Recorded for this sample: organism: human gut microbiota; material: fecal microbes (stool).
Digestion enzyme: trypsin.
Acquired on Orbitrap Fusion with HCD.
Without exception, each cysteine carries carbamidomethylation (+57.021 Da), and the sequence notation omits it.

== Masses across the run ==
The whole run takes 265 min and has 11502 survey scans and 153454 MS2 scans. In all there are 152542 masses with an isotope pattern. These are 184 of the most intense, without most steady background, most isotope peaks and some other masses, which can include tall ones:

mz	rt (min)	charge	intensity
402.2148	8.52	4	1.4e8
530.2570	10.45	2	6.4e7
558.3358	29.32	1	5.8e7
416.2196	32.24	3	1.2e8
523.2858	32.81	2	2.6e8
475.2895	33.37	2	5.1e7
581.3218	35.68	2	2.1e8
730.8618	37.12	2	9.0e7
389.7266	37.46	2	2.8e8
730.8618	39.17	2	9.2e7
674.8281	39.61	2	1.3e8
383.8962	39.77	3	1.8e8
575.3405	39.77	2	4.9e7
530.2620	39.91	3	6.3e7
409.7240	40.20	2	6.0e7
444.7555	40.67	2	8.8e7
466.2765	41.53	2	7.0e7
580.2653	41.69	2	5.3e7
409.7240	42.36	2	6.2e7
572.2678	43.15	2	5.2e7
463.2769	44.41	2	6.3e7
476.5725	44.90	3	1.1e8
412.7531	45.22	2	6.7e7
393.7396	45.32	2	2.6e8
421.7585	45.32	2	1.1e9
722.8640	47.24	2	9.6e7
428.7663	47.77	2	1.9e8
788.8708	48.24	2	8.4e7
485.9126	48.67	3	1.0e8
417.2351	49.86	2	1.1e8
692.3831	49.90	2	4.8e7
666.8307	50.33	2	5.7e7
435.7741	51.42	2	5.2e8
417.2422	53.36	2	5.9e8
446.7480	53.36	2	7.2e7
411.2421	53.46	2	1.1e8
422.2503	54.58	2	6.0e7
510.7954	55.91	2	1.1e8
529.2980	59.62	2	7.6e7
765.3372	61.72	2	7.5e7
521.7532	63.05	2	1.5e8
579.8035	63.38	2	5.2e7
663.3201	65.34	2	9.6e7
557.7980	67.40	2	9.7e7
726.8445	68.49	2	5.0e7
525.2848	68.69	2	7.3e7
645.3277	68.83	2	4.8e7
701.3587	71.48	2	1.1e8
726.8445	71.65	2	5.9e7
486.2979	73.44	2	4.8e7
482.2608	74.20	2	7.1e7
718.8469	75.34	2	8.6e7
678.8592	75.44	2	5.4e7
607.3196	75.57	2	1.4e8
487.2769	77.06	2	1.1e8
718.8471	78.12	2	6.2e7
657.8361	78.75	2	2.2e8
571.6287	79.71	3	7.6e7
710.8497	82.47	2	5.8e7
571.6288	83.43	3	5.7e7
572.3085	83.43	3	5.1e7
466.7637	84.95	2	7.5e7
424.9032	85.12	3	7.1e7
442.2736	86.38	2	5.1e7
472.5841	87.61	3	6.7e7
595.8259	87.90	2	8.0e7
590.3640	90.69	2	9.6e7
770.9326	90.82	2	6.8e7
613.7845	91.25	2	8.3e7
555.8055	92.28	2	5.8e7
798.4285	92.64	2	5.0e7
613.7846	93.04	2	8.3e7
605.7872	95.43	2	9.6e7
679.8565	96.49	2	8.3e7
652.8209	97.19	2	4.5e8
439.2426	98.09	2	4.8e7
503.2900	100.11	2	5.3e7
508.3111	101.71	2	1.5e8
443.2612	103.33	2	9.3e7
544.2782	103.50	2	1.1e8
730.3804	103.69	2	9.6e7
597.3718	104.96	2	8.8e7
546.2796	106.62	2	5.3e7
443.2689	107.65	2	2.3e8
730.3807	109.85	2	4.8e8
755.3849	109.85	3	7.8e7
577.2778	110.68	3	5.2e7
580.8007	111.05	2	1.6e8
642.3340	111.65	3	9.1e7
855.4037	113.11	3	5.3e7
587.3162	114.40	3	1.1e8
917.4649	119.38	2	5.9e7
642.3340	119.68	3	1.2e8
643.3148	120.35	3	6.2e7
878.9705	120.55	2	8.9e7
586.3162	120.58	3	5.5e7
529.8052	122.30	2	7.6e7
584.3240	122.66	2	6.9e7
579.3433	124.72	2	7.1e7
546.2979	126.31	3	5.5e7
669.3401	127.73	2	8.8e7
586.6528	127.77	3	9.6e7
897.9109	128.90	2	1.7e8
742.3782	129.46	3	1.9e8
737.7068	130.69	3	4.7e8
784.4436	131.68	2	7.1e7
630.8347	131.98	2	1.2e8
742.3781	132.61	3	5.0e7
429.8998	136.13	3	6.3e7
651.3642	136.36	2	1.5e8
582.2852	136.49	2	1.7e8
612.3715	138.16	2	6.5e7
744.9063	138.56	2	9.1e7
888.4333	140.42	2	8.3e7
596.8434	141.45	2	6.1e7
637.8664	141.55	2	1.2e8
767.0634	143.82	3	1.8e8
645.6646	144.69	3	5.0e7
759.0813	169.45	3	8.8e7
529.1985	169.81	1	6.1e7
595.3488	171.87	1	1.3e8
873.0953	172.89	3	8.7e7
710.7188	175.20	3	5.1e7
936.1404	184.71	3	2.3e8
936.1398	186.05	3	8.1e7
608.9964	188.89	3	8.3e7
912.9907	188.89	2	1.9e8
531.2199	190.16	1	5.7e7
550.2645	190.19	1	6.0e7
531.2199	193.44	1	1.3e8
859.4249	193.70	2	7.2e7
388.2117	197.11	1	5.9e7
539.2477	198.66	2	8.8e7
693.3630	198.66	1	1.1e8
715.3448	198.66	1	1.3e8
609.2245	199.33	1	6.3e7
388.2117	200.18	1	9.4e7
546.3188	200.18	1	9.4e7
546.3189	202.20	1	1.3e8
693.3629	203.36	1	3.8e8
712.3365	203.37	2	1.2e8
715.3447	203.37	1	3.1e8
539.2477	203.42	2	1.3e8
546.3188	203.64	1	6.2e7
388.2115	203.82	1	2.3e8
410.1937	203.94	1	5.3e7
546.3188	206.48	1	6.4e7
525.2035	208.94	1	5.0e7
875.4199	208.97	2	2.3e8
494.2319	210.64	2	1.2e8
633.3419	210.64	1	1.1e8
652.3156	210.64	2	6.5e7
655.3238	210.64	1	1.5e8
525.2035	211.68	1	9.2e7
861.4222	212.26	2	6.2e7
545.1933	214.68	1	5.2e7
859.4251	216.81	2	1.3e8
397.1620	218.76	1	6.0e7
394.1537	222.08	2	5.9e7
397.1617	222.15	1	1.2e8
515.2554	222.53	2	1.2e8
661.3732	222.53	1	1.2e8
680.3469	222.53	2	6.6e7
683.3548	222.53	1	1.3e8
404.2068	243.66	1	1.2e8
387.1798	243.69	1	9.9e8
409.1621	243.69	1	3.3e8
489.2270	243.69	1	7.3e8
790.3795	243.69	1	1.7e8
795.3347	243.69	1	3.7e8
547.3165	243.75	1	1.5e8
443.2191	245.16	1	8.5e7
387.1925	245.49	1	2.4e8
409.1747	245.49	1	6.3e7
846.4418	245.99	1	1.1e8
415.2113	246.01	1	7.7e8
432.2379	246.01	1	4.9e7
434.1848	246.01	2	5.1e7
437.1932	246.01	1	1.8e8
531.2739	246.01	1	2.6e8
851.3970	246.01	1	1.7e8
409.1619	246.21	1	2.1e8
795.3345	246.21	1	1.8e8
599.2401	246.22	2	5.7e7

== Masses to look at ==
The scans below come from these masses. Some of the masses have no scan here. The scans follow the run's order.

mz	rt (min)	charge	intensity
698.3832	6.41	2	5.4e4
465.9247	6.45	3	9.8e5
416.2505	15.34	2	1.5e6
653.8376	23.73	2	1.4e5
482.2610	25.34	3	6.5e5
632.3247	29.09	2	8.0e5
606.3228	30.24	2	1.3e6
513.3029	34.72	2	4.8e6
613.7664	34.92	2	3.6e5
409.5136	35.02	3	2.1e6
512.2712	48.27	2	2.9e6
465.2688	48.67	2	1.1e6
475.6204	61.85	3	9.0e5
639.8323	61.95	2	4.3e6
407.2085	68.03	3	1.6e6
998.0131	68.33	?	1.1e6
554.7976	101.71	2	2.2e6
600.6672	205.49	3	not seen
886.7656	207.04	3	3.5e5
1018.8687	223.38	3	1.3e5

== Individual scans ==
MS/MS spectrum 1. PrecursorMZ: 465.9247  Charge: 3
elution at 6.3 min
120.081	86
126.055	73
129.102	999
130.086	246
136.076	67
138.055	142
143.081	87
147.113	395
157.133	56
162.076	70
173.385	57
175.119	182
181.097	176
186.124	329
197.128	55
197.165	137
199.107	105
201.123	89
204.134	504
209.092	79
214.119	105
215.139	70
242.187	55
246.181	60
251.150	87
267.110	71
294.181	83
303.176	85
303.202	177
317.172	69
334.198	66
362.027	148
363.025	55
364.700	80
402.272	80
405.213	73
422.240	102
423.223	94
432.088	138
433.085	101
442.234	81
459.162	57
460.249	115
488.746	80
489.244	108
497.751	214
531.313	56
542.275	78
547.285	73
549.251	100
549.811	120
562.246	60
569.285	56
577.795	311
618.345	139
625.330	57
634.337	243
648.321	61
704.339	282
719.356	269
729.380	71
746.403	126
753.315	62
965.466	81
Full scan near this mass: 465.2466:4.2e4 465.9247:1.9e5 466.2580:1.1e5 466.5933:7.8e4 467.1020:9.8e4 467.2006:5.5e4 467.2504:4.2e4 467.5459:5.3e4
Rank 1: KLAAEHQSEVVGK
Posterior probability: 0.99
Assignments:
y1 +K 147.11
y2 +G 204.13
y3 +V 303.20
y4 +V 402.27
y5 +E 531.31
y6 +S 618.35
y7 +Q 746.40
y8^2+ +H 442.23
y10^2+ +AE 542.28
y11^2+ +A 577.80
y12^2+ +L 634.34
y12^3+ 423.22
b2 +KL 242.19
b9^2+ 497.75
b10^2+ +V 547.29
b12^2+ +VG 625.33
y1-H2O 129.10
y1-NH3 130.09
y2-H2O 186.12
y7-NH3 729.38
y7-H2O^2+ 364.70
y11-NH3^2+ 569.29
b6-NH3^2+ 317.17
b9-H2O^2+ 488.75
precursor-NH3^3+ 460.25

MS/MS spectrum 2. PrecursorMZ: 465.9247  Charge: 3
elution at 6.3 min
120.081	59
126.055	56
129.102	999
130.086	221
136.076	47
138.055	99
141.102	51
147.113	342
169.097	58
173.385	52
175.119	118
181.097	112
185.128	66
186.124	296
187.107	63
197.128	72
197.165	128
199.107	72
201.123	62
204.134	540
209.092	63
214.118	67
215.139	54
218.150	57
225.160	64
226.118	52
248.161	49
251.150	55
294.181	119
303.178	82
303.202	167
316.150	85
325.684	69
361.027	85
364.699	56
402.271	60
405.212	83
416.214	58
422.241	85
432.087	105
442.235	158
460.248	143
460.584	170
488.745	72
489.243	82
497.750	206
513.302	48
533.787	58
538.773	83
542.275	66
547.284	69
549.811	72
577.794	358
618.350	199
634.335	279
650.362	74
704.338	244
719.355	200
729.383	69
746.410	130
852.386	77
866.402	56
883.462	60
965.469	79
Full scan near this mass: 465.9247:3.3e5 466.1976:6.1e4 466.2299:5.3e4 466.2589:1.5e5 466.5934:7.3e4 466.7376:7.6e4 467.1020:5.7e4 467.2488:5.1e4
The same precursor as scan 1 and at about the same time. The peaks in common include scan 1's y3, y4, y6, y7, y8^2+, y10^2+, y11^2+ and y12^2+.
Rank 1: KLAAEHQSEVVGK
Posterior probability: 0.99
Assignments:
y1 +K 147.11
y2 +G 204.13
y3 +V 303.20
y4 +V 402.27
y6 +SE 618.35
y7 +Q 746.41
y8 +H 883.46
y8^2+ 442.24
y10^2+ +AE 542.28
y11^2+ +A 577.79
y12^2+ +L 634.34
b5 513.30
b6 +H 650.36
b6^2+ 325.68
b9^2+ +QSE 497.75
b10^2+ +V 547.28
y1-H2O 129.10
y1-NH3 130.09
y2-H2O 186.12
y2-NH3 187.11
y7-NH3 729.38
y7-H2O^2+ 364.70
b2-NH3 225.16
b9-H2O^2+ 488.75
b9-NH3^2+ 489.24
b10-NH3^2+ 538.77
precursor-NH3^3+ 460.25
int(LA) 185.13
int(SEV) 316.15
precursor-NH3^3+ M+1 460.58

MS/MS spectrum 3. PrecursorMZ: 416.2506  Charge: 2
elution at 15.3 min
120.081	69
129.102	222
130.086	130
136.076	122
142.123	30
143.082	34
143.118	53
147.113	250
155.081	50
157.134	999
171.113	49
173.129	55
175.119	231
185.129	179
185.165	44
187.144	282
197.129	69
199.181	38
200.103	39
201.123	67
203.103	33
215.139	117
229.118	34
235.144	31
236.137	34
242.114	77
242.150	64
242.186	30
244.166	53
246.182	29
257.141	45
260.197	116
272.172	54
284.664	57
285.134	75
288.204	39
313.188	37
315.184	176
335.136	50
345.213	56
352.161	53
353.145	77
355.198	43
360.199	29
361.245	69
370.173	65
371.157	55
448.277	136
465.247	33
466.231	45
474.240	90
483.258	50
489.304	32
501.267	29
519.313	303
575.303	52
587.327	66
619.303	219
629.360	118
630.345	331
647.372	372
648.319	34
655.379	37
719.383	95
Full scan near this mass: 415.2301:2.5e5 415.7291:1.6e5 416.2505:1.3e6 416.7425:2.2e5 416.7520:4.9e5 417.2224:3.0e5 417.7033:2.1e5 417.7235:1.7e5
Rank 1: ALQASTLK
Posterior probability: 0.99
Assignments:
y1 +K 147.11
y2 +L 260.20
y3 +T 361.25
y4 +S 448.28
y5 +A 519.31
y6 +Q 647.37
b2 +AL 185.13
b3 +Q 313.19
y1-H2O 129.10
y1-NH3 130.09
y2-H2O 242.19
y6-H2O 629.36
y6-NH3 630.35
y6-H2O^2+ 315.18
a2 157.13
int(TL-CO) 187.14
int(TL-H2O) 197.13
int(QA) 200.10
int(TL) 215.14
int(LQ) 242.15

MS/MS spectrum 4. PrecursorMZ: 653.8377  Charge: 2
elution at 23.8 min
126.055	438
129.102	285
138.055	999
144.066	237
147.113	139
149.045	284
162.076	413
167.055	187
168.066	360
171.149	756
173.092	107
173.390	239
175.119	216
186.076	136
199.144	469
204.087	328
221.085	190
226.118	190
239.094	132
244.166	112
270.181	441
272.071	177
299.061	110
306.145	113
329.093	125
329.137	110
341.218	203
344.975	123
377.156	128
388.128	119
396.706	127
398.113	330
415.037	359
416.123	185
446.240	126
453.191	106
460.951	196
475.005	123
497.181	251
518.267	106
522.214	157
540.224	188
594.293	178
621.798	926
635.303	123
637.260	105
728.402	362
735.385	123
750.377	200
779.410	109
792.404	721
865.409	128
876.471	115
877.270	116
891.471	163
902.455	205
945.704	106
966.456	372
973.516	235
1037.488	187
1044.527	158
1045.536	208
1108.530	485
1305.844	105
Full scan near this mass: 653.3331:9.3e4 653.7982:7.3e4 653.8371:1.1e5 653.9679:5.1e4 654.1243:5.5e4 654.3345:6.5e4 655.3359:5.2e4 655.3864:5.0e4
Rank 1: VVAATDGVM[Oxidation]AQTK
Posterior probability: 0.99
Assignments:
y1 +K 147.11
y5 594.29
y7 +GV 750.38
y8 +D 865.41
y9 +T 966.46
y10 +A 1037.49
y11 +A 1108.53
b2 +VV 199.14
b3 +A 270.18
b4 +A 341.22
y1-H2O 129.10
y9-CH4SO 902.46
y11-CH4SO 1044.53
a2 171.15
y11-CH4SO M+1 1045.54

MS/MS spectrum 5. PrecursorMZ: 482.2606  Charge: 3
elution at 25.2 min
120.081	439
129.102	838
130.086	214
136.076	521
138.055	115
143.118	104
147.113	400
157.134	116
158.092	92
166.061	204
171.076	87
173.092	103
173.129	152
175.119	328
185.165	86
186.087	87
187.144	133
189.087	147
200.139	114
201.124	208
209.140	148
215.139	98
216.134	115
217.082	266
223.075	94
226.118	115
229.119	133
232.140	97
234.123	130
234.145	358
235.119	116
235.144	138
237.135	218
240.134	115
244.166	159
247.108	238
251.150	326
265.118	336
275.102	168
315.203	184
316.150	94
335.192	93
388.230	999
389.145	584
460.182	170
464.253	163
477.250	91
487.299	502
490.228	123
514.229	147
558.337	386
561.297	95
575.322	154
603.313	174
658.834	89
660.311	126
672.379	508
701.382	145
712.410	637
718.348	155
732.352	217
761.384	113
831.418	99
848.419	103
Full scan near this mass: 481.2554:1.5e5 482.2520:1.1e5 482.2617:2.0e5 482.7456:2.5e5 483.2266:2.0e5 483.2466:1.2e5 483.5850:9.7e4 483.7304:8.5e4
Rank 1: KEEVKVEVE[Methyl]EGR
Posterior probability: 0.10
Competing matches: KEEVKVEVEE[Methyl]GR, 0.10; KEEVKVE[Methyl]VEEGR, 0.10; anything else, 0.70
Assignments, assuming the first:
y1 +R 175.12
y2 +G 232.14
y5 +VE[Methyl]E 603.31
y6 +E 732.35
y7 +V 831.42
y11^2+ 658.83
y1-NH3 158.09
b2-H2O 240.13
b4-NH3^2+ 235.12

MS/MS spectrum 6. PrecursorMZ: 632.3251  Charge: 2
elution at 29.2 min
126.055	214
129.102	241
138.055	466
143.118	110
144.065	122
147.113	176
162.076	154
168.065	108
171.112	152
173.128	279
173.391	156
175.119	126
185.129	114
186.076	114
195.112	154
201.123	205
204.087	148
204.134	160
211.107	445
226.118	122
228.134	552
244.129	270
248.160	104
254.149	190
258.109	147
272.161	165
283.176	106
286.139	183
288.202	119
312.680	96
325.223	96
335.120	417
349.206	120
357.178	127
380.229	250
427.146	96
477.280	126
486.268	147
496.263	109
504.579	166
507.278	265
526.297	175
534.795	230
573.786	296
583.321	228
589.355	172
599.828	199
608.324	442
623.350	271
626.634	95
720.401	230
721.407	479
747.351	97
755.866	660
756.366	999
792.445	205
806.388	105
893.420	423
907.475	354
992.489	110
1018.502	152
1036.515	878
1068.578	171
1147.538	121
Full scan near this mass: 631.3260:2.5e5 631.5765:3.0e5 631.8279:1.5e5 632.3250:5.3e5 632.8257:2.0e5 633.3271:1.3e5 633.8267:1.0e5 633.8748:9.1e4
Rank 1: VQEDALTGTTTK
Posterior probability: 0.99
Assignments:
y1 +K 147.11
y2 +T 248.16
y3 +T 349.21
y5 +GT 507.28
y6 +T 608.32
y7 +L 721.41
y8 +A 792.45
y9 +D 907.48
y10 +E 1036.52
b2 +VQ 228.13
b3 +E 357.18
y1-H2O 129.10
y10-H2O 1018.50
y11-NH3 1147.54
y11-H2O^2+ 573.79
b2-NH3 211.11
int(LTG-H2O) 254.15
int(LTG) 272.16

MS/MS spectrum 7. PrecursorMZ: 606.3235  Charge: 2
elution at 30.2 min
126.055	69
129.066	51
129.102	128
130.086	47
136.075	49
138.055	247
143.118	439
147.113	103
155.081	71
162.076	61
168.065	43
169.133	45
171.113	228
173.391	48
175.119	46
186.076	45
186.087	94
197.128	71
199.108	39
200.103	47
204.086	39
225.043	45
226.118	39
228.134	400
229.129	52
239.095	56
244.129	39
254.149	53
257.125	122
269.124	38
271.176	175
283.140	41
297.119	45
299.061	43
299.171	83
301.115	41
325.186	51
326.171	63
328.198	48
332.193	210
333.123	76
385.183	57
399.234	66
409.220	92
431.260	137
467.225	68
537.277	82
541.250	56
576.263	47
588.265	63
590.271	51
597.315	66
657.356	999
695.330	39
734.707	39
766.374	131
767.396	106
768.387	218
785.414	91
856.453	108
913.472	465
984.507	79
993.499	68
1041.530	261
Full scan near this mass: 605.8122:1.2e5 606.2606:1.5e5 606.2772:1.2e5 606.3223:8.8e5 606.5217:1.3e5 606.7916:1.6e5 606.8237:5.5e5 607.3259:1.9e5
Rank 1: GLGAGANPEIGQK
Posterior probability: 0.99
Assignments:
y1 +K 147.11
y3 +GQ 332.19
y7 785.41
y8 +A 856.45
y9 +G 913.47
y10 +A 984.51
y11 +G 1041.53
b2 +GL 171.11
b3 +G 228.13
b4 +A 299.17
y1-H2O 129.10
y1-NH3 130.09
y7-NH3 768.39
b6-H2O 409.22
a2 143.12
a4 271.18
precursor-H2O^2+ 597.32
int(GA) 129.07
int(AN) 186.09
int(AGA) 200.10
int(GAGA) 257.13
int(ANP) 283.14

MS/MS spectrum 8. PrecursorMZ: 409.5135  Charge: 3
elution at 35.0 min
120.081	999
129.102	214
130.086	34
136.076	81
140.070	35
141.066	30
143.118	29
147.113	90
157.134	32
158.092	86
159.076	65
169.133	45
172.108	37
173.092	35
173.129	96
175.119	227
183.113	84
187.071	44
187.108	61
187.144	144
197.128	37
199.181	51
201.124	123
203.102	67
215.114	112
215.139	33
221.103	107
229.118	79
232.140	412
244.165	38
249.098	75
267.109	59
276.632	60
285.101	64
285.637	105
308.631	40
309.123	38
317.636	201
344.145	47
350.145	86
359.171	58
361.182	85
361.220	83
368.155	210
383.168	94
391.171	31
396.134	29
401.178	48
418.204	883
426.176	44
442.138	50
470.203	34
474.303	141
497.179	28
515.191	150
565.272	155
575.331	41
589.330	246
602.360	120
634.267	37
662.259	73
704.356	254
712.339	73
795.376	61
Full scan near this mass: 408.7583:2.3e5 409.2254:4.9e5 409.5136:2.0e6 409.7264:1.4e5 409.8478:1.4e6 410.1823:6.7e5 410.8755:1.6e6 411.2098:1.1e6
Rank 1: TEHM[Oxidation]FFGADR
Posterior probability: 0.99
Assignments:
y1 +R 175.12
y3 +AD 361.18
y4 +G 418.20
y5 +F 565.27
y6 +F 712.34
b3 +TEH 368.16
b4 +M[Oxidation] 515.19
b5 +F 662.26
y1-NH3 158.09
y4-NH3 401.18
y7-CH4SO 795.38
b3-H2O 350.15
b4-H2O 497.18
a2 203.10
a5 634.27
int(AD-CO) 159.08
int(AD) 187.07
int(EH-H2O) 249.10
int(EH) 267.11
int(HM[Oxidation]) 285.10
imm(F) 120.08

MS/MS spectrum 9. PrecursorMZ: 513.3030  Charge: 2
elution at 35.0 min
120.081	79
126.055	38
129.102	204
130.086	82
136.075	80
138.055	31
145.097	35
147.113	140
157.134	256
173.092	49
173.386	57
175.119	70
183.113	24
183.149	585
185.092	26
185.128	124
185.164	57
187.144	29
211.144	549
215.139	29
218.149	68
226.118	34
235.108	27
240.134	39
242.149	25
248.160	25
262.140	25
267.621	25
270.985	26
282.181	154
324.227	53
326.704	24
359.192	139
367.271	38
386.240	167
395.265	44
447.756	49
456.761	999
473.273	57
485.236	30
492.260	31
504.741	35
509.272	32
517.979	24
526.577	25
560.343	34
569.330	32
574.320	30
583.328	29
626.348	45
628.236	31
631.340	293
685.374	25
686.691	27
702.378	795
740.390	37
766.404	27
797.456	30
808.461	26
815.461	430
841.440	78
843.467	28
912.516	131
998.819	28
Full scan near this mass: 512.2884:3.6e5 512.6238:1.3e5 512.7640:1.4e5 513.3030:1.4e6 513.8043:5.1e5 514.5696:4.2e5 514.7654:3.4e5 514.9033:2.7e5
Rank 1: IPLAGTSPAAK
Posterior probability: 0.99
Assignments:
y1 +K 147.11
y2 +A 218.15
y4 +PA 386.24
y5 +S 473.27
y6 +T 574.32
y7 +G 631.34
y8 +A 702.38
y9 +L 815.46
y10 +P 912.52
y10^2+ 456.76
b2 +IP 211.14
b3 +L 324.23
b4 +A 395.27
b9 808.46
y1-H2O 129.10
y1-NH3 130.09
y9-H2O 797.46
y10-H2O^2+ 447.76
a2 183.15
a4 367.27
int(LA-CO) 157.13
int(SP) 185.09
int(LA) 185.13
int(PAA) 240.13
int(LAG) 242.15
int(PLA) 282.18

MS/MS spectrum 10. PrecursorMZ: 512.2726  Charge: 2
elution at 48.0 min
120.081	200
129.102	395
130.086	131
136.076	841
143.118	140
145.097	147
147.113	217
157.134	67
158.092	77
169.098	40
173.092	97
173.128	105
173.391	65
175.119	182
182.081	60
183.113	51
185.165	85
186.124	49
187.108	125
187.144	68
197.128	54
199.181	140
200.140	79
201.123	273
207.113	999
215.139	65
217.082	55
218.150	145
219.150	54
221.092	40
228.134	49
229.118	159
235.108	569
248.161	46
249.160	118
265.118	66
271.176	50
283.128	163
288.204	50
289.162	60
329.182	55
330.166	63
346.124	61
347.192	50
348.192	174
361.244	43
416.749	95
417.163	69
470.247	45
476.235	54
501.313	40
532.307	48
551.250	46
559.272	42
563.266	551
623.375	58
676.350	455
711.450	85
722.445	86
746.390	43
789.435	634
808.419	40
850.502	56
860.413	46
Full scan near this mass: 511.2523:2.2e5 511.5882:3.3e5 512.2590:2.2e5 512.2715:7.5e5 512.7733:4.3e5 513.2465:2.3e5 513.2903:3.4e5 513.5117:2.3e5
Rank 1: AYLISEEAK
Posterior probability: 0.99
Assignments:
y1 +K 147.11
y2 +A 218.15
y3 +E 347.19
y4 +E 476.24
y5 +S 563.27
y6 +I 676.35
y7 +L 789.44
b2 +AY 235.11
b3 +L 348.19
y1-H2O 129.10
y1-NH3 130.09
y2-H2O 200.14
y2-NH3 201.12
y3-H2O 329.18
y3-NH3 330.17
a2 207.11
int(SE) 217.08
int(SEE) 346.12
int(SEEA) 417.16
imm(Y) 136.08

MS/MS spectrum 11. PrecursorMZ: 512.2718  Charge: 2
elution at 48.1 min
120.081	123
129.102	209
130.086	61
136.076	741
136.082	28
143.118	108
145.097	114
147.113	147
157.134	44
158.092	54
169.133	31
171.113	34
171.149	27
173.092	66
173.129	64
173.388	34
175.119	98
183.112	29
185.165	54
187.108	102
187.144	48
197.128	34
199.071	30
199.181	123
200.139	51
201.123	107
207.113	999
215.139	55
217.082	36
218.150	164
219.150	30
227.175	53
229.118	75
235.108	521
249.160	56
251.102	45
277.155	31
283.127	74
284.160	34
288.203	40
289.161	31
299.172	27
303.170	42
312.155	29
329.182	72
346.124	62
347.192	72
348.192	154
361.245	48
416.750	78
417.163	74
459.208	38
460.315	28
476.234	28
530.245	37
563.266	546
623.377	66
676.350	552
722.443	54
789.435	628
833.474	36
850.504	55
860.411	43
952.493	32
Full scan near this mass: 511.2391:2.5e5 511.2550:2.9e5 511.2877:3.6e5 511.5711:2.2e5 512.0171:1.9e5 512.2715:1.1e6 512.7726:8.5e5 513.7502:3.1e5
Same precursor as scan 10 and at about the same time. Shared peaks include that scan's b3, y1, y2, y3, y4, y5, y6 and y7.
Rank 1: AYLISEEAK
Posterior probability: 0.99
Assignments:
y1 +K 147.11
y2 +A 218.15
y3 +E 347.19
y4 +E 476.23
y5 +S 563.27
y6 +I 676.35
y7 +L 789.44
y8 +Y 952.49
b2 +AY 235.11
b3 +L 348.19
y1-H2O 129.10
y1-NH3 130.09
y2-H2O 200.14
y2-NH3 201.12
y3-H2O 329.18
y4-NH3 459.21
a2 207.11
int(SE-H2O) 199.07
int(LI-CO) 199.18
int(SE) 217.08
int(LI) 227.18
int(YL-CO) 249.16
int(YL) 277.16
int(SEE) 346.12
int(SEEA) 417.16
imm(Y) 136.08

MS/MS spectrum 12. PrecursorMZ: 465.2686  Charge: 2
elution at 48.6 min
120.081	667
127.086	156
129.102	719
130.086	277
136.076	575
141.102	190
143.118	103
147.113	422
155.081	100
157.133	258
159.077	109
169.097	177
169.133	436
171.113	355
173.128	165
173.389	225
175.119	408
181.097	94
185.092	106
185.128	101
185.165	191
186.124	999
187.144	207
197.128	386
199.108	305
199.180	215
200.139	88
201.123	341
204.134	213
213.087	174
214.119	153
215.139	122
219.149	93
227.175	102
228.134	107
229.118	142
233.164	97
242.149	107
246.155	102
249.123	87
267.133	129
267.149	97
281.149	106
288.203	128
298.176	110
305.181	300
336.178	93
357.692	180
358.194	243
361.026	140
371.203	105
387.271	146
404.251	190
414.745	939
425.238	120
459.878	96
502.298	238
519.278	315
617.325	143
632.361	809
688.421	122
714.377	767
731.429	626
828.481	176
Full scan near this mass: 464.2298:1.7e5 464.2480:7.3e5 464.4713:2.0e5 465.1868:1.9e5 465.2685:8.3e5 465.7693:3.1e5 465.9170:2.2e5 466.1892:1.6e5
Rank 1: TPVLDVTGK
Posterior probability: 0.99
Assignments:
y1 +K 147.11
y2 +G 204.13
y3 +T 305.18
y4 +V 404.25
y5 +D 519.28
y6 +L 632.36
y7 +V 731.43
y8 +P 828.48
y8^2+ 414.75
b2 +TP 199.11
b3 +V 298.18
y1-H2O 129.10
y1-NH3 130.09
y2-H2O 186.12
b2-H2O 181.10
a2 171.11
int(PVLD) 425.24

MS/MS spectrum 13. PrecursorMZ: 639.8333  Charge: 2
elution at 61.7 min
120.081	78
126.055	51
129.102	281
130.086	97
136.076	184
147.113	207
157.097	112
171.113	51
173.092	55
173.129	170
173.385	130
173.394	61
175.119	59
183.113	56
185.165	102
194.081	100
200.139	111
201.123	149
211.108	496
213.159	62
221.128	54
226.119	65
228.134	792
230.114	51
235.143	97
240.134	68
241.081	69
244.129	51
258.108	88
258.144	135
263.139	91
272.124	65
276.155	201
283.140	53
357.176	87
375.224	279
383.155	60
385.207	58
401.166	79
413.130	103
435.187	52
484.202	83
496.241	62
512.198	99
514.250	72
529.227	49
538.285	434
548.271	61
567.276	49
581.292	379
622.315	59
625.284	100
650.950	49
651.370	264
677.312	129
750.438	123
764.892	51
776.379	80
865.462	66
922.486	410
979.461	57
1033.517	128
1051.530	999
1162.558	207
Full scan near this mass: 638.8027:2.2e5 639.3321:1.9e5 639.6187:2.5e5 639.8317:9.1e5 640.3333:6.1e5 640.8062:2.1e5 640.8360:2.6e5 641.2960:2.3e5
Rank 1: VQEGDVIYVEK
Posterior probability: 0.99
Assignments:
y1 +K 147.11
y2 +E 276.16
y3 +V 375.22
y4 +Y 538.29
y5 +I 651.37
y6 +V 750.44
y7 +D 865.46
y8 +G 922.49
y9 +E 1051.53
b2 +VQ 228.13
b3 +E 357.18
b5 +GD 529.23
y1-H2O 129.10
y1-NH3 130.09
y2-H2O 258.14
y9-H2O 1033.52
y10-NH3 1162.56
y10-H2O^2+ 581.29
b2-NH3 211.11
b5-NH3 512.20
a2 200.14
int(VI-CO) 185.17
int(VI) 213.16
int(QE-CO) 230.11
int(YV-CO) 235.14
int(QE) 258.11
int(YV) 263.14
int(GDV) 272.12
int(GDVI) 385.21
int(EGDV) 401.17
imm(Y) 136.08

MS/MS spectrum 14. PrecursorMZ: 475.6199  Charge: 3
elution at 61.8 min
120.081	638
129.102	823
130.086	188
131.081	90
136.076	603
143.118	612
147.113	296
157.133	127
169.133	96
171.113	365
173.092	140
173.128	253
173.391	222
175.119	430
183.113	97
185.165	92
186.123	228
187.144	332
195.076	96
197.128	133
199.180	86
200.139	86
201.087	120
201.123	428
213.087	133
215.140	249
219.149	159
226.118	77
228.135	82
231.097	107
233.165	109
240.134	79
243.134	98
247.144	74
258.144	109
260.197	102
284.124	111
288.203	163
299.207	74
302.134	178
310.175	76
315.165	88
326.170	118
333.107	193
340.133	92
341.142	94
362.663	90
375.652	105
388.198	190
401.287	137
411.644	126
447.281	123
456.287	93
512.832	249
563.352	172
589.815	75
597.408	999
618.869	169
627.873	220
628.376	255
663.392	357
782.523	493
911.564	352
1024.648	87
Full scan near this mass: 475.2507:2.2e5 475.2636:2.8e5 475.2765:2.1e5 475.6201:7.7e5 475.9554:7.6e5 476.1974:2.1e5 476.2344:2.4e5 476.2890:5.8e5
Rank 1: none found

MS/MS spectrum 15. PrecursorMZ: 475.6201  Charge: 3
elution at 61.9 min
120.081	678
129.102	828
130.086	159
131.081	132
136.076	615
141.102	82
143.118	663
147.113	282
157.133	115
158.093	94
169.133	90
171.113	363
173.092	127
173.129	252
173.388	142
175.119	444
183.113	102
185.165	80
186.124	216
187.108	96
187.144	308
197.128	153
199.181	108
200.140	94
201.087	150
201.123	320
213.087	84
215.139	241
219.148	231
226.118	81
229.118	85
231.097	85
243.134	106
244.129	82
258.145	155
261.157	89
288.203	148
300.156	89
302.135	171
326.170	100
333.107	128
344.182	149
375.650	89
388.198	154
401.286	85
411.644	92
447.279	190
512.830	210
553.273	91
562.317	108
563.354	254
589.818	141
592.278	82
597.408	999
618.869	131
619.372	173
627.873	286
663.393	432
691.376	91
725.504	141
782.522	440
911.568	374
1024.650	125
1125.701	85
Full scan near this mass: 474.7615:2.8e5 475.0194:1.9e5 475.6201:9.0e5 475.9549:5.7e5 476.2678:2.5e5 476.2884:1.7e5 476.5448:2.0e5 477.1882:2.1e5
Rank 1: no peptide assigned

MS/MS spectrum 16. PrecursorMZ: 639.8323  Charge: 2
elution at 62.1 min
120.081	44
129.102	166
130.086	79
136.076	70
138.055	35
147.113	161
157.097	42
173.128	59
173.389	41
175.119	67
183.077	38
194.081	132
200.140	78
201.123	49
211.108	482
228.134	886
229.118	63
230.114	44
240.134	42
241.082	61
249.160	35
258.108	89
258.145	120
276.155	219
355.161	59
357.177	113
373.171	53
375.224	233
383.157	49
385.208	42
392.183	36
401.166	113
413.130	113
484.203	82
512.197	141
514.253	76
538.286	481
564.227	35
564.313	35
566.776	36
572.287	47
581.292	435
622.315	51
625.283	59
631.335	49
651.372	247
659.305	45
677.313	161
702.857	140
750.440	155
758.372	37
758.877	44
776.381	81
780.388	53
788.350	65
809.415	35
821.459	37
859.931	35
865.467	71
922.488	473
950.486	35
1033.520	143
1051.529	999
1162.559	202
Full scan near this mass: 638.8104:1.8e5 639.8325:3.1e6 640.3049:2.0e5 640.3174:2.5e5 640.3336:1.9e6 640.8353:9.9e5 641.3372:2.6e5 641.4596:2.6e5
Same precursor as scan 13 and at about the same time. Recurring here: scan 13's y2, y3, y4, y5, y6, y7, y8 and y9.
Rank 1: VQEGDVIYVEK
Posterior probability: 0.99
Assignments:
y1 +K 147.11
y2 +E 276.16
y3 +V 375.22
y4 +Y 538.29
y5 +I 651.37
y6 +V 750.44
y7 +D 865.47
y8 +G 922.49
y9 +E 1051.53
b2 +VQ 228.13
b3 +E 357.18
y1-H2O 129.10
y1-NH3 130.09
y2-H2O 258.15
y9-H2O 1033.52
y10-NH3 1162.56
y10-H2O^2+ 581.29
b2-NH3 211.11
b5-NH3 512.20
a2 200.14
int(VE-CO) 201.12
int(VE) 229.12
int(QE-CO) 230.11
int(QE) 258.11
int(GDVI) 385.21
int(YVE) 392.18
int(EGDV) 401.17
imm(Y) 136.08

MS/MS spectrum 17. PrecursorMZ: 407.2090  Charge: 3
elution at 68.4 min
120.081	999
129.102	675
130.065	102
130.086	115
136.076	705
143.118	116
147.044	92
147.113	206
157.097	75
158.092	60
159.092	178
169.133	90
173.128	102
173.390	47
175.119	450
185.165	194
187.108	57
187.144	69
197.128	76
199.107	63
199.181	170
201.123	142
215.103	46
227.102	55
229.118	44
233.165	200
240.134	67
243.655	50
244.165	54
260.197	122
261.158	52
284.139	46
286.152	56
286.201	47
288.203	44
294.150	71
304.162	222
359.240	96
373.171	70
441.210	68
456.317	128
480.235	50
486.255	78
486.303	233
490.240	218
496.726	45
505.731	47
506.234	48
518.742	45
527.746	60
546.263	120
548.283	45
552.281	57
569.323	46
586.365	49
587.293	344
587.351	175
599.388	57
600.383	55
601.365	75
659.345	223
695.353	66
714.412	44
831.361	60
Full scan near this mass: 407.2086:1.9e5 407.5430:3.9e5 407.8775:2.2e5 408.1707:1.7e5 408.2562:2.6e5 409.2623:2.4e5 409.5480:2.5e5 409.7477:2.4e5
Rank 1: none found

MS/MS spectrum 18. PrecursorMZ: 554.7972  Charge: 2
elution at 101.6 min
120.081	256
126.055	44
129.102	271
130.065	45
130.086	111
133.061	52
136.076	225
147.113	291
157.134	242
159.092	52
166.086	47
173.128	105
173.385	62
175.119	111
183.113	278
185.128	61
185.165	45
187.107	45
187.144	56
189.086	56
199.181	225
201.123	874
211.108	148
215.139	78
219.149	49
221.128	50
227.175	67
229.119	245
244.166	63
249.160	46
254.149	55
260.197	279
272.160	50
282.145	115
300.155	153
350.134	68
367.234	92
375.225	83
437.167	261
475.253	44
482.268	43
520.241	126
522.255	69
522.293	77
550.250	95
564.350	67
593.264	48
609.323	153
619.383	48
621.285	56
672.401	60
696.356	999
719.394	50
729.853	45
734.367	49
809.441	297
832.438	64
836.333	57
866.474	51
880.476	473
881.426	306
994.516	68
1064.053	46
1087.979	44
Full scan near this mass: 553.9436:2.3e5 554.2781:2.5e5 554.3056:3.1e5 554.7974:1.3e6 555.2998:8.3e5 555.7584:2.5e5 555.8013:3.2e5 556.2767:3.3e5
Rank 1: EVAISSFDIK
Posterior probability: 0.99
Assignments:
y1 +K 147.11
y2 +I 260.20
y3 +D 375.23
y4 +F 522.29
y5 +S 609.32
y6 +S 696.36
y7 +I 809.44
y8 +A 880.48
b2 +EV 229.12
b3 +A 300.16
b7 734.37
y1-H2O 129.10
y1-NH3 130.09
b2-H2O 211.11
b3-H2O 282.15
a2 201.12
a3 272.16
int(AI-CO) 157.13
int(AI) 185.13
int(SFD) 350.13
int(SSFD) 437.17
imm(F) 120.08

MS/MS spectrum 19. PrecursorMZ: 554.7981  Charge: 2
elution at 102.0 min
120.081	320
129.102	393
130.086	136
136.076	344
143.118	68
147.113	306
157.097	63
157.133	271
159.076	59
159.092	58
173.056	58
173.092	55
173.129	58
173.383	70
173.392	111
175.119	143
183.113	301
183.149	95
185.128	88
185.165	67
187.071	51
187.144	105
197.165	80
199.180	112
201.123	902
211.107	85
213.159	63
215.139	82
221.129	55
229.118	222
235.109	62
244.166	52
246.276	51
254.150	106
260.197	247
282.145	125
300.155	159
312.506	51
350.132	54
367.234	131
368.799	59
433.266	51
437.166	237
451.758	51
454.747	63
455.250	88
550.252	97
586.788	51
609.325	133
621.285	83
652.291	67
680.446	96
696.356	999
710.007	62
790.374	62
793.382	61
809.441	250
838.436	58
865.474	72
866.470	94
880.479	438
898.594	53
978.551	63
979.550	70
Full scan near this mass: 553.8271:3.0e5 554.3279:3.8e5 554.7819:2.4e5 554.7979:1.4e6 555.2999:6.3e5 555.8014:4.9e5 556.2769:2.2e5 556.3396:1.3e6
Same precursor as scan 18 and at about the same time. Shared peaks include that scan's b2, b3, y1, y2, y5, y6, y7 and y8.
Rank 1: EVAISSFDIK
Posterior probability: 0.99
Assignments:
y1 +K 147.11
y2 +I 260.20
y5 +SFD 609.33
y6 +S 696.36
y7 +I 809.44
y8 +A 880.48
y9 +V 979.55
b2 +EV 229.12
b3 +A 300.16
y1-H2O 129.10
y1-NH3 130.09
b2-H2O 211.11
b3-H2O 282.15
a2 201.12
int(AI-CO) 157.13
int(AI) 185.13
int(SF) 235.11
int(SFD) 350.13
int(SSFD) 437.17
imm(F) 120.08

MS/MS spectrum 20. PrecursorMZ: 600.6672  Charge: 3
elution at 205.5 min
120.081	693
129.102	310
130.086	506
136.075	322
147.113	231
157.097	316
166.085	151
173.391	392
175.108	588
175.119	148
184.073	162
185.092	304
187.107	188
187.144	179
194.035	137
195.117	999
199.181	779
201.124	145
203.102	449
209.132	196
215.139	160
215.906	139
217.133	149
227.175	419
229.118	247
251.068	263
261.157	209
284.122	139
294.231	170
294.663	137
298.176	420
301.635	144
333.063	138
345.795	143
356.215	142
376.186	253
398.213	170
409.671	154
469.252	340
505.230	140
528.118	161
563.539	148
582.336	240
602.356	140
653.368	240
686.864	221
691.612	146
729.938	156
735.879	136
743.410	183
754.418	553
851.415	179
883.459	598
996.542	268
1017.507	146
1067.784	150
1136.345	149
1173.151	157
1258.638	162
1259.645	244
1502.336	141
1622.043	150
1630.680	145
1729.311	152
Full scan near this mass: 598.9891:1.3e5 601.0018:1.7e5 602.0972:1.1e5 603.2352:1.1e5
Rank 1: TTLLIDFIETAIAHNK
Posterior probability: 0.99
Assignments:
y1 +K 147.11
y2 +N 261.16
y3 +H 398.21
y4 +A 469.25
y5 +I 582.34
y6 +A 653.37
y7 +T 754.42
y8 +E 883.46
y9 +I 996.54
y11 +DF 1258.64
b2 +TT 203.10
y1-H2O 129.10
y1-NH3 130.09
b2-H2O 185.09
b3-H2O 298.18
a2 175.11
int(IDF) 376.19
int(DFIE) 505.23
imm(F) 120.08
y11 M+1 1259.65

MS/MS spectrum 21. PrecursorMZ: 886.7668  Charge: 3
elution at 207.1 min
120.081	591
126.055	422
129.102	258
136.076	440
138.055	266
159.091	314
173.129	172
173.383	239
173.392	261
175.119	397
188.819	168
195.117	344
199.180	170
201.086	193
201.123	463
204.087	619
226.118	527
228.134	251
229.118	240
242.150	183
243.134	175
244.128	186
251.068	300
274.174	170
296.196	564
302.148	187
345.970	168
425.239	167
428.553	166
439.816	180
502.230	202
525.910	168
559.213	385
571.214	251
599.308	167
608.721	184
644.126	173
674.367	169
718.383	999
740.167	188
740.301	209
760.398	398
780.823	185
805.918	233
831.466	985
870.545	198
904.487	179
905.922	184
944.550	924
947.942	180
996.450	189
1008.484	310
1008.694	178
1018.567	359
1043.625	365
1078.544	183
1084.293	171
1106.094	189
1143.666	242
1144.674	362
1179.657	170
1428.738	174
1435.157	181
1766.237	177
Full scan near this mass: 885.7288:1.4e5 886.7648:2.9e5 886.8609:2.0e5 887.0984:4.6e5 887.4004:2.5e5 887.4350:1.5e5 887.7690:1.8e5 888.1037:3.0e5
Rank 1: no confident match

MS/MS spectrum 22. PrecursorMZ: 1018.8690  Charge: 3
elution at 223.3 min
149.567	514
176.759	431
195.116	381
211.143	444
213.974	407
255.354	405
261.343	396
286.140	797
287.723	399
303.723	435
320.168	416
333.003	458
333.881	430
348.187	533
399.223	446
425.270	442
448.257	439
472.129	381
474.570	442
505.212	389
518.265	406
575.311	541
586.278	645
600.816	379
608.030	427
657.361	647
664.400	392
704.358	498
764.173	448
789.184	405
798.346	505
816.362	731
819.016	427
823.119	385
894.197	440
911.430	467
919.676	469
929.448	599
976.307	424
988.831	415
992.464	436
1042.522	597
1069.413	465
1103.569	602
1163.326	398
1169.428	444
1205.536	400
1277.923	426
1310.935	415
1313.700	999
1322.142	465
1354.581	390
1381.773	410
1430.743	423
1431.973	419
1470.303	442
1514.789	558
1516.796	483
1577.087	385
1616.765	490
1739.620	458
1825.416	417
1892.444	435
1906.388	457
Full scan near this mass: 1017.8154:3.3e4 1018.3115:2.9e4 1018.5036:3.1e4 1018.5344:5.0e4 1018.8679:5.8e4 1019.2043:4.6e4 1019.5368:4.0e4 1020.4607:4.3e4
Rank 1: ITEDDEIILLGDIVGGSPLTNAIEQVSNK via the M+1 peak
Posterior probability: 0.90
Assignments:
y3 +SNK 348.19
y5 +QV 575.31
y6 +E 704.36
y10 1103.57
y12 +PL 1313.70
y12^2+ 657.36
y15 +GGS 1514.79
b7 816.36
b8 +I 929.45
b9 +L 1042.52
b7-H2O 798.35
b8-H2O 911.43
int(LGD) 286.14
int(LLGD) 399.22

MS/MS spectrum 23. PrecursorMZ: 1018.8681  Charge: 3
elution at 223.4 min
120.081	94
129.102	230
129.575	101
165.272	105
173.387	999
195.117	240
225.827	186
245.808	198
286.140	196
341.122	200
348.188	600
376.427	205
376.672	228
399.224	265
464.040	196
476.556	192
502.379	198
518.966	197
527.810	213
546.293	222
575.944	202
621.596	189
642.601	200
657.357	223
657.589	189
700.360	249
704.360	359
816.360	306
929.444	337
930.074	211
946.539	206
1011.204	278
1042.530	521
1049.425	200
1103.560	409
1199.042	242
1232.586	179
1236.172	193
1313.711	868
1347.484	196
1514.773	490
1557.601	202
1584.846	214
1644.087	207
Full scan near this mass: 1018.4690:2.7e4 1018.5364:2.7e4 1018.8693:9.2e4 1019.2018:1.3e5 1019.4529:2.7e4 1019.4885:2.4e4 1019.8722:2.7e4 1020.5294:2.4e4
Rank 1: ITEDDEIILLGDIVGGSPLTNAIEQVSNK via the M+1 peak
Posterior probability: 0.90
Assignments:
y3 +SNK 348.19
y6 +EQV 704.36
y10 1103.56
y12 +PL 1313.71
y12^2+ 657.36
y15 +GGS 1514.77
b7 816.36
b8 +I 929.44
b9 +L 1042.53
y1-H2O 129.10
int(LGD) 286.14
int(LLGD) 399.22

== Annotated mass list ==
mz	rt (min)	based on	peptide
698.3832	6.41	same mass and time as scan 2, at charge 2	KLAAEHQSEVVGK
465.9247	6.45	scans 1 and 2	KLAAEHQSEVVGK
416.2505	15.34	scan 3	ALQASTLK
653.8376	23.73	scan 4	VVAATDGVM[Oxidation]AQTK
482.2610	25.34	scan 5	KEEVKVEVE[Methyl]EGR (only a guess)
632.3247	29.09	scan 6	VQEDALTGTTTK
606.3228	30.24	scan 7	GLGAGANPEIGQK
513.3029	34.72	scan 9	IPLAGTSPAAK
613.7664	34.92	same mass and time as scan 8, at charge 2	TEHM[Oxidation]FFGADR
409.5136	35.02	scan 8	TEHM[Oxidation]FFGADR
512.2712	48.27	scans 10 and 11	AYLISEEAK
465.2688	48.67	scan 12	TPVLDVTGK
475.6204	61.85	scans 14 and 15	unknown
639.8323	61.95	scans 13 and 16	VQEGDVIYVEK
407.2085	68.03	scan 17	unknown
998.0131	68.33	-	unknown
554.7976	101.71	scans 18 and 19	EVAISSFDIK
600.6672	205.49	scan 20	TTLLIDFIETAIAHNK
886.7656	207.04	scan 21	unknown
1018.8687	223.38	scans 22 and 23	ITEDDEIILLGDIVGGSPLTNAIEQVSNK via the M+1 peak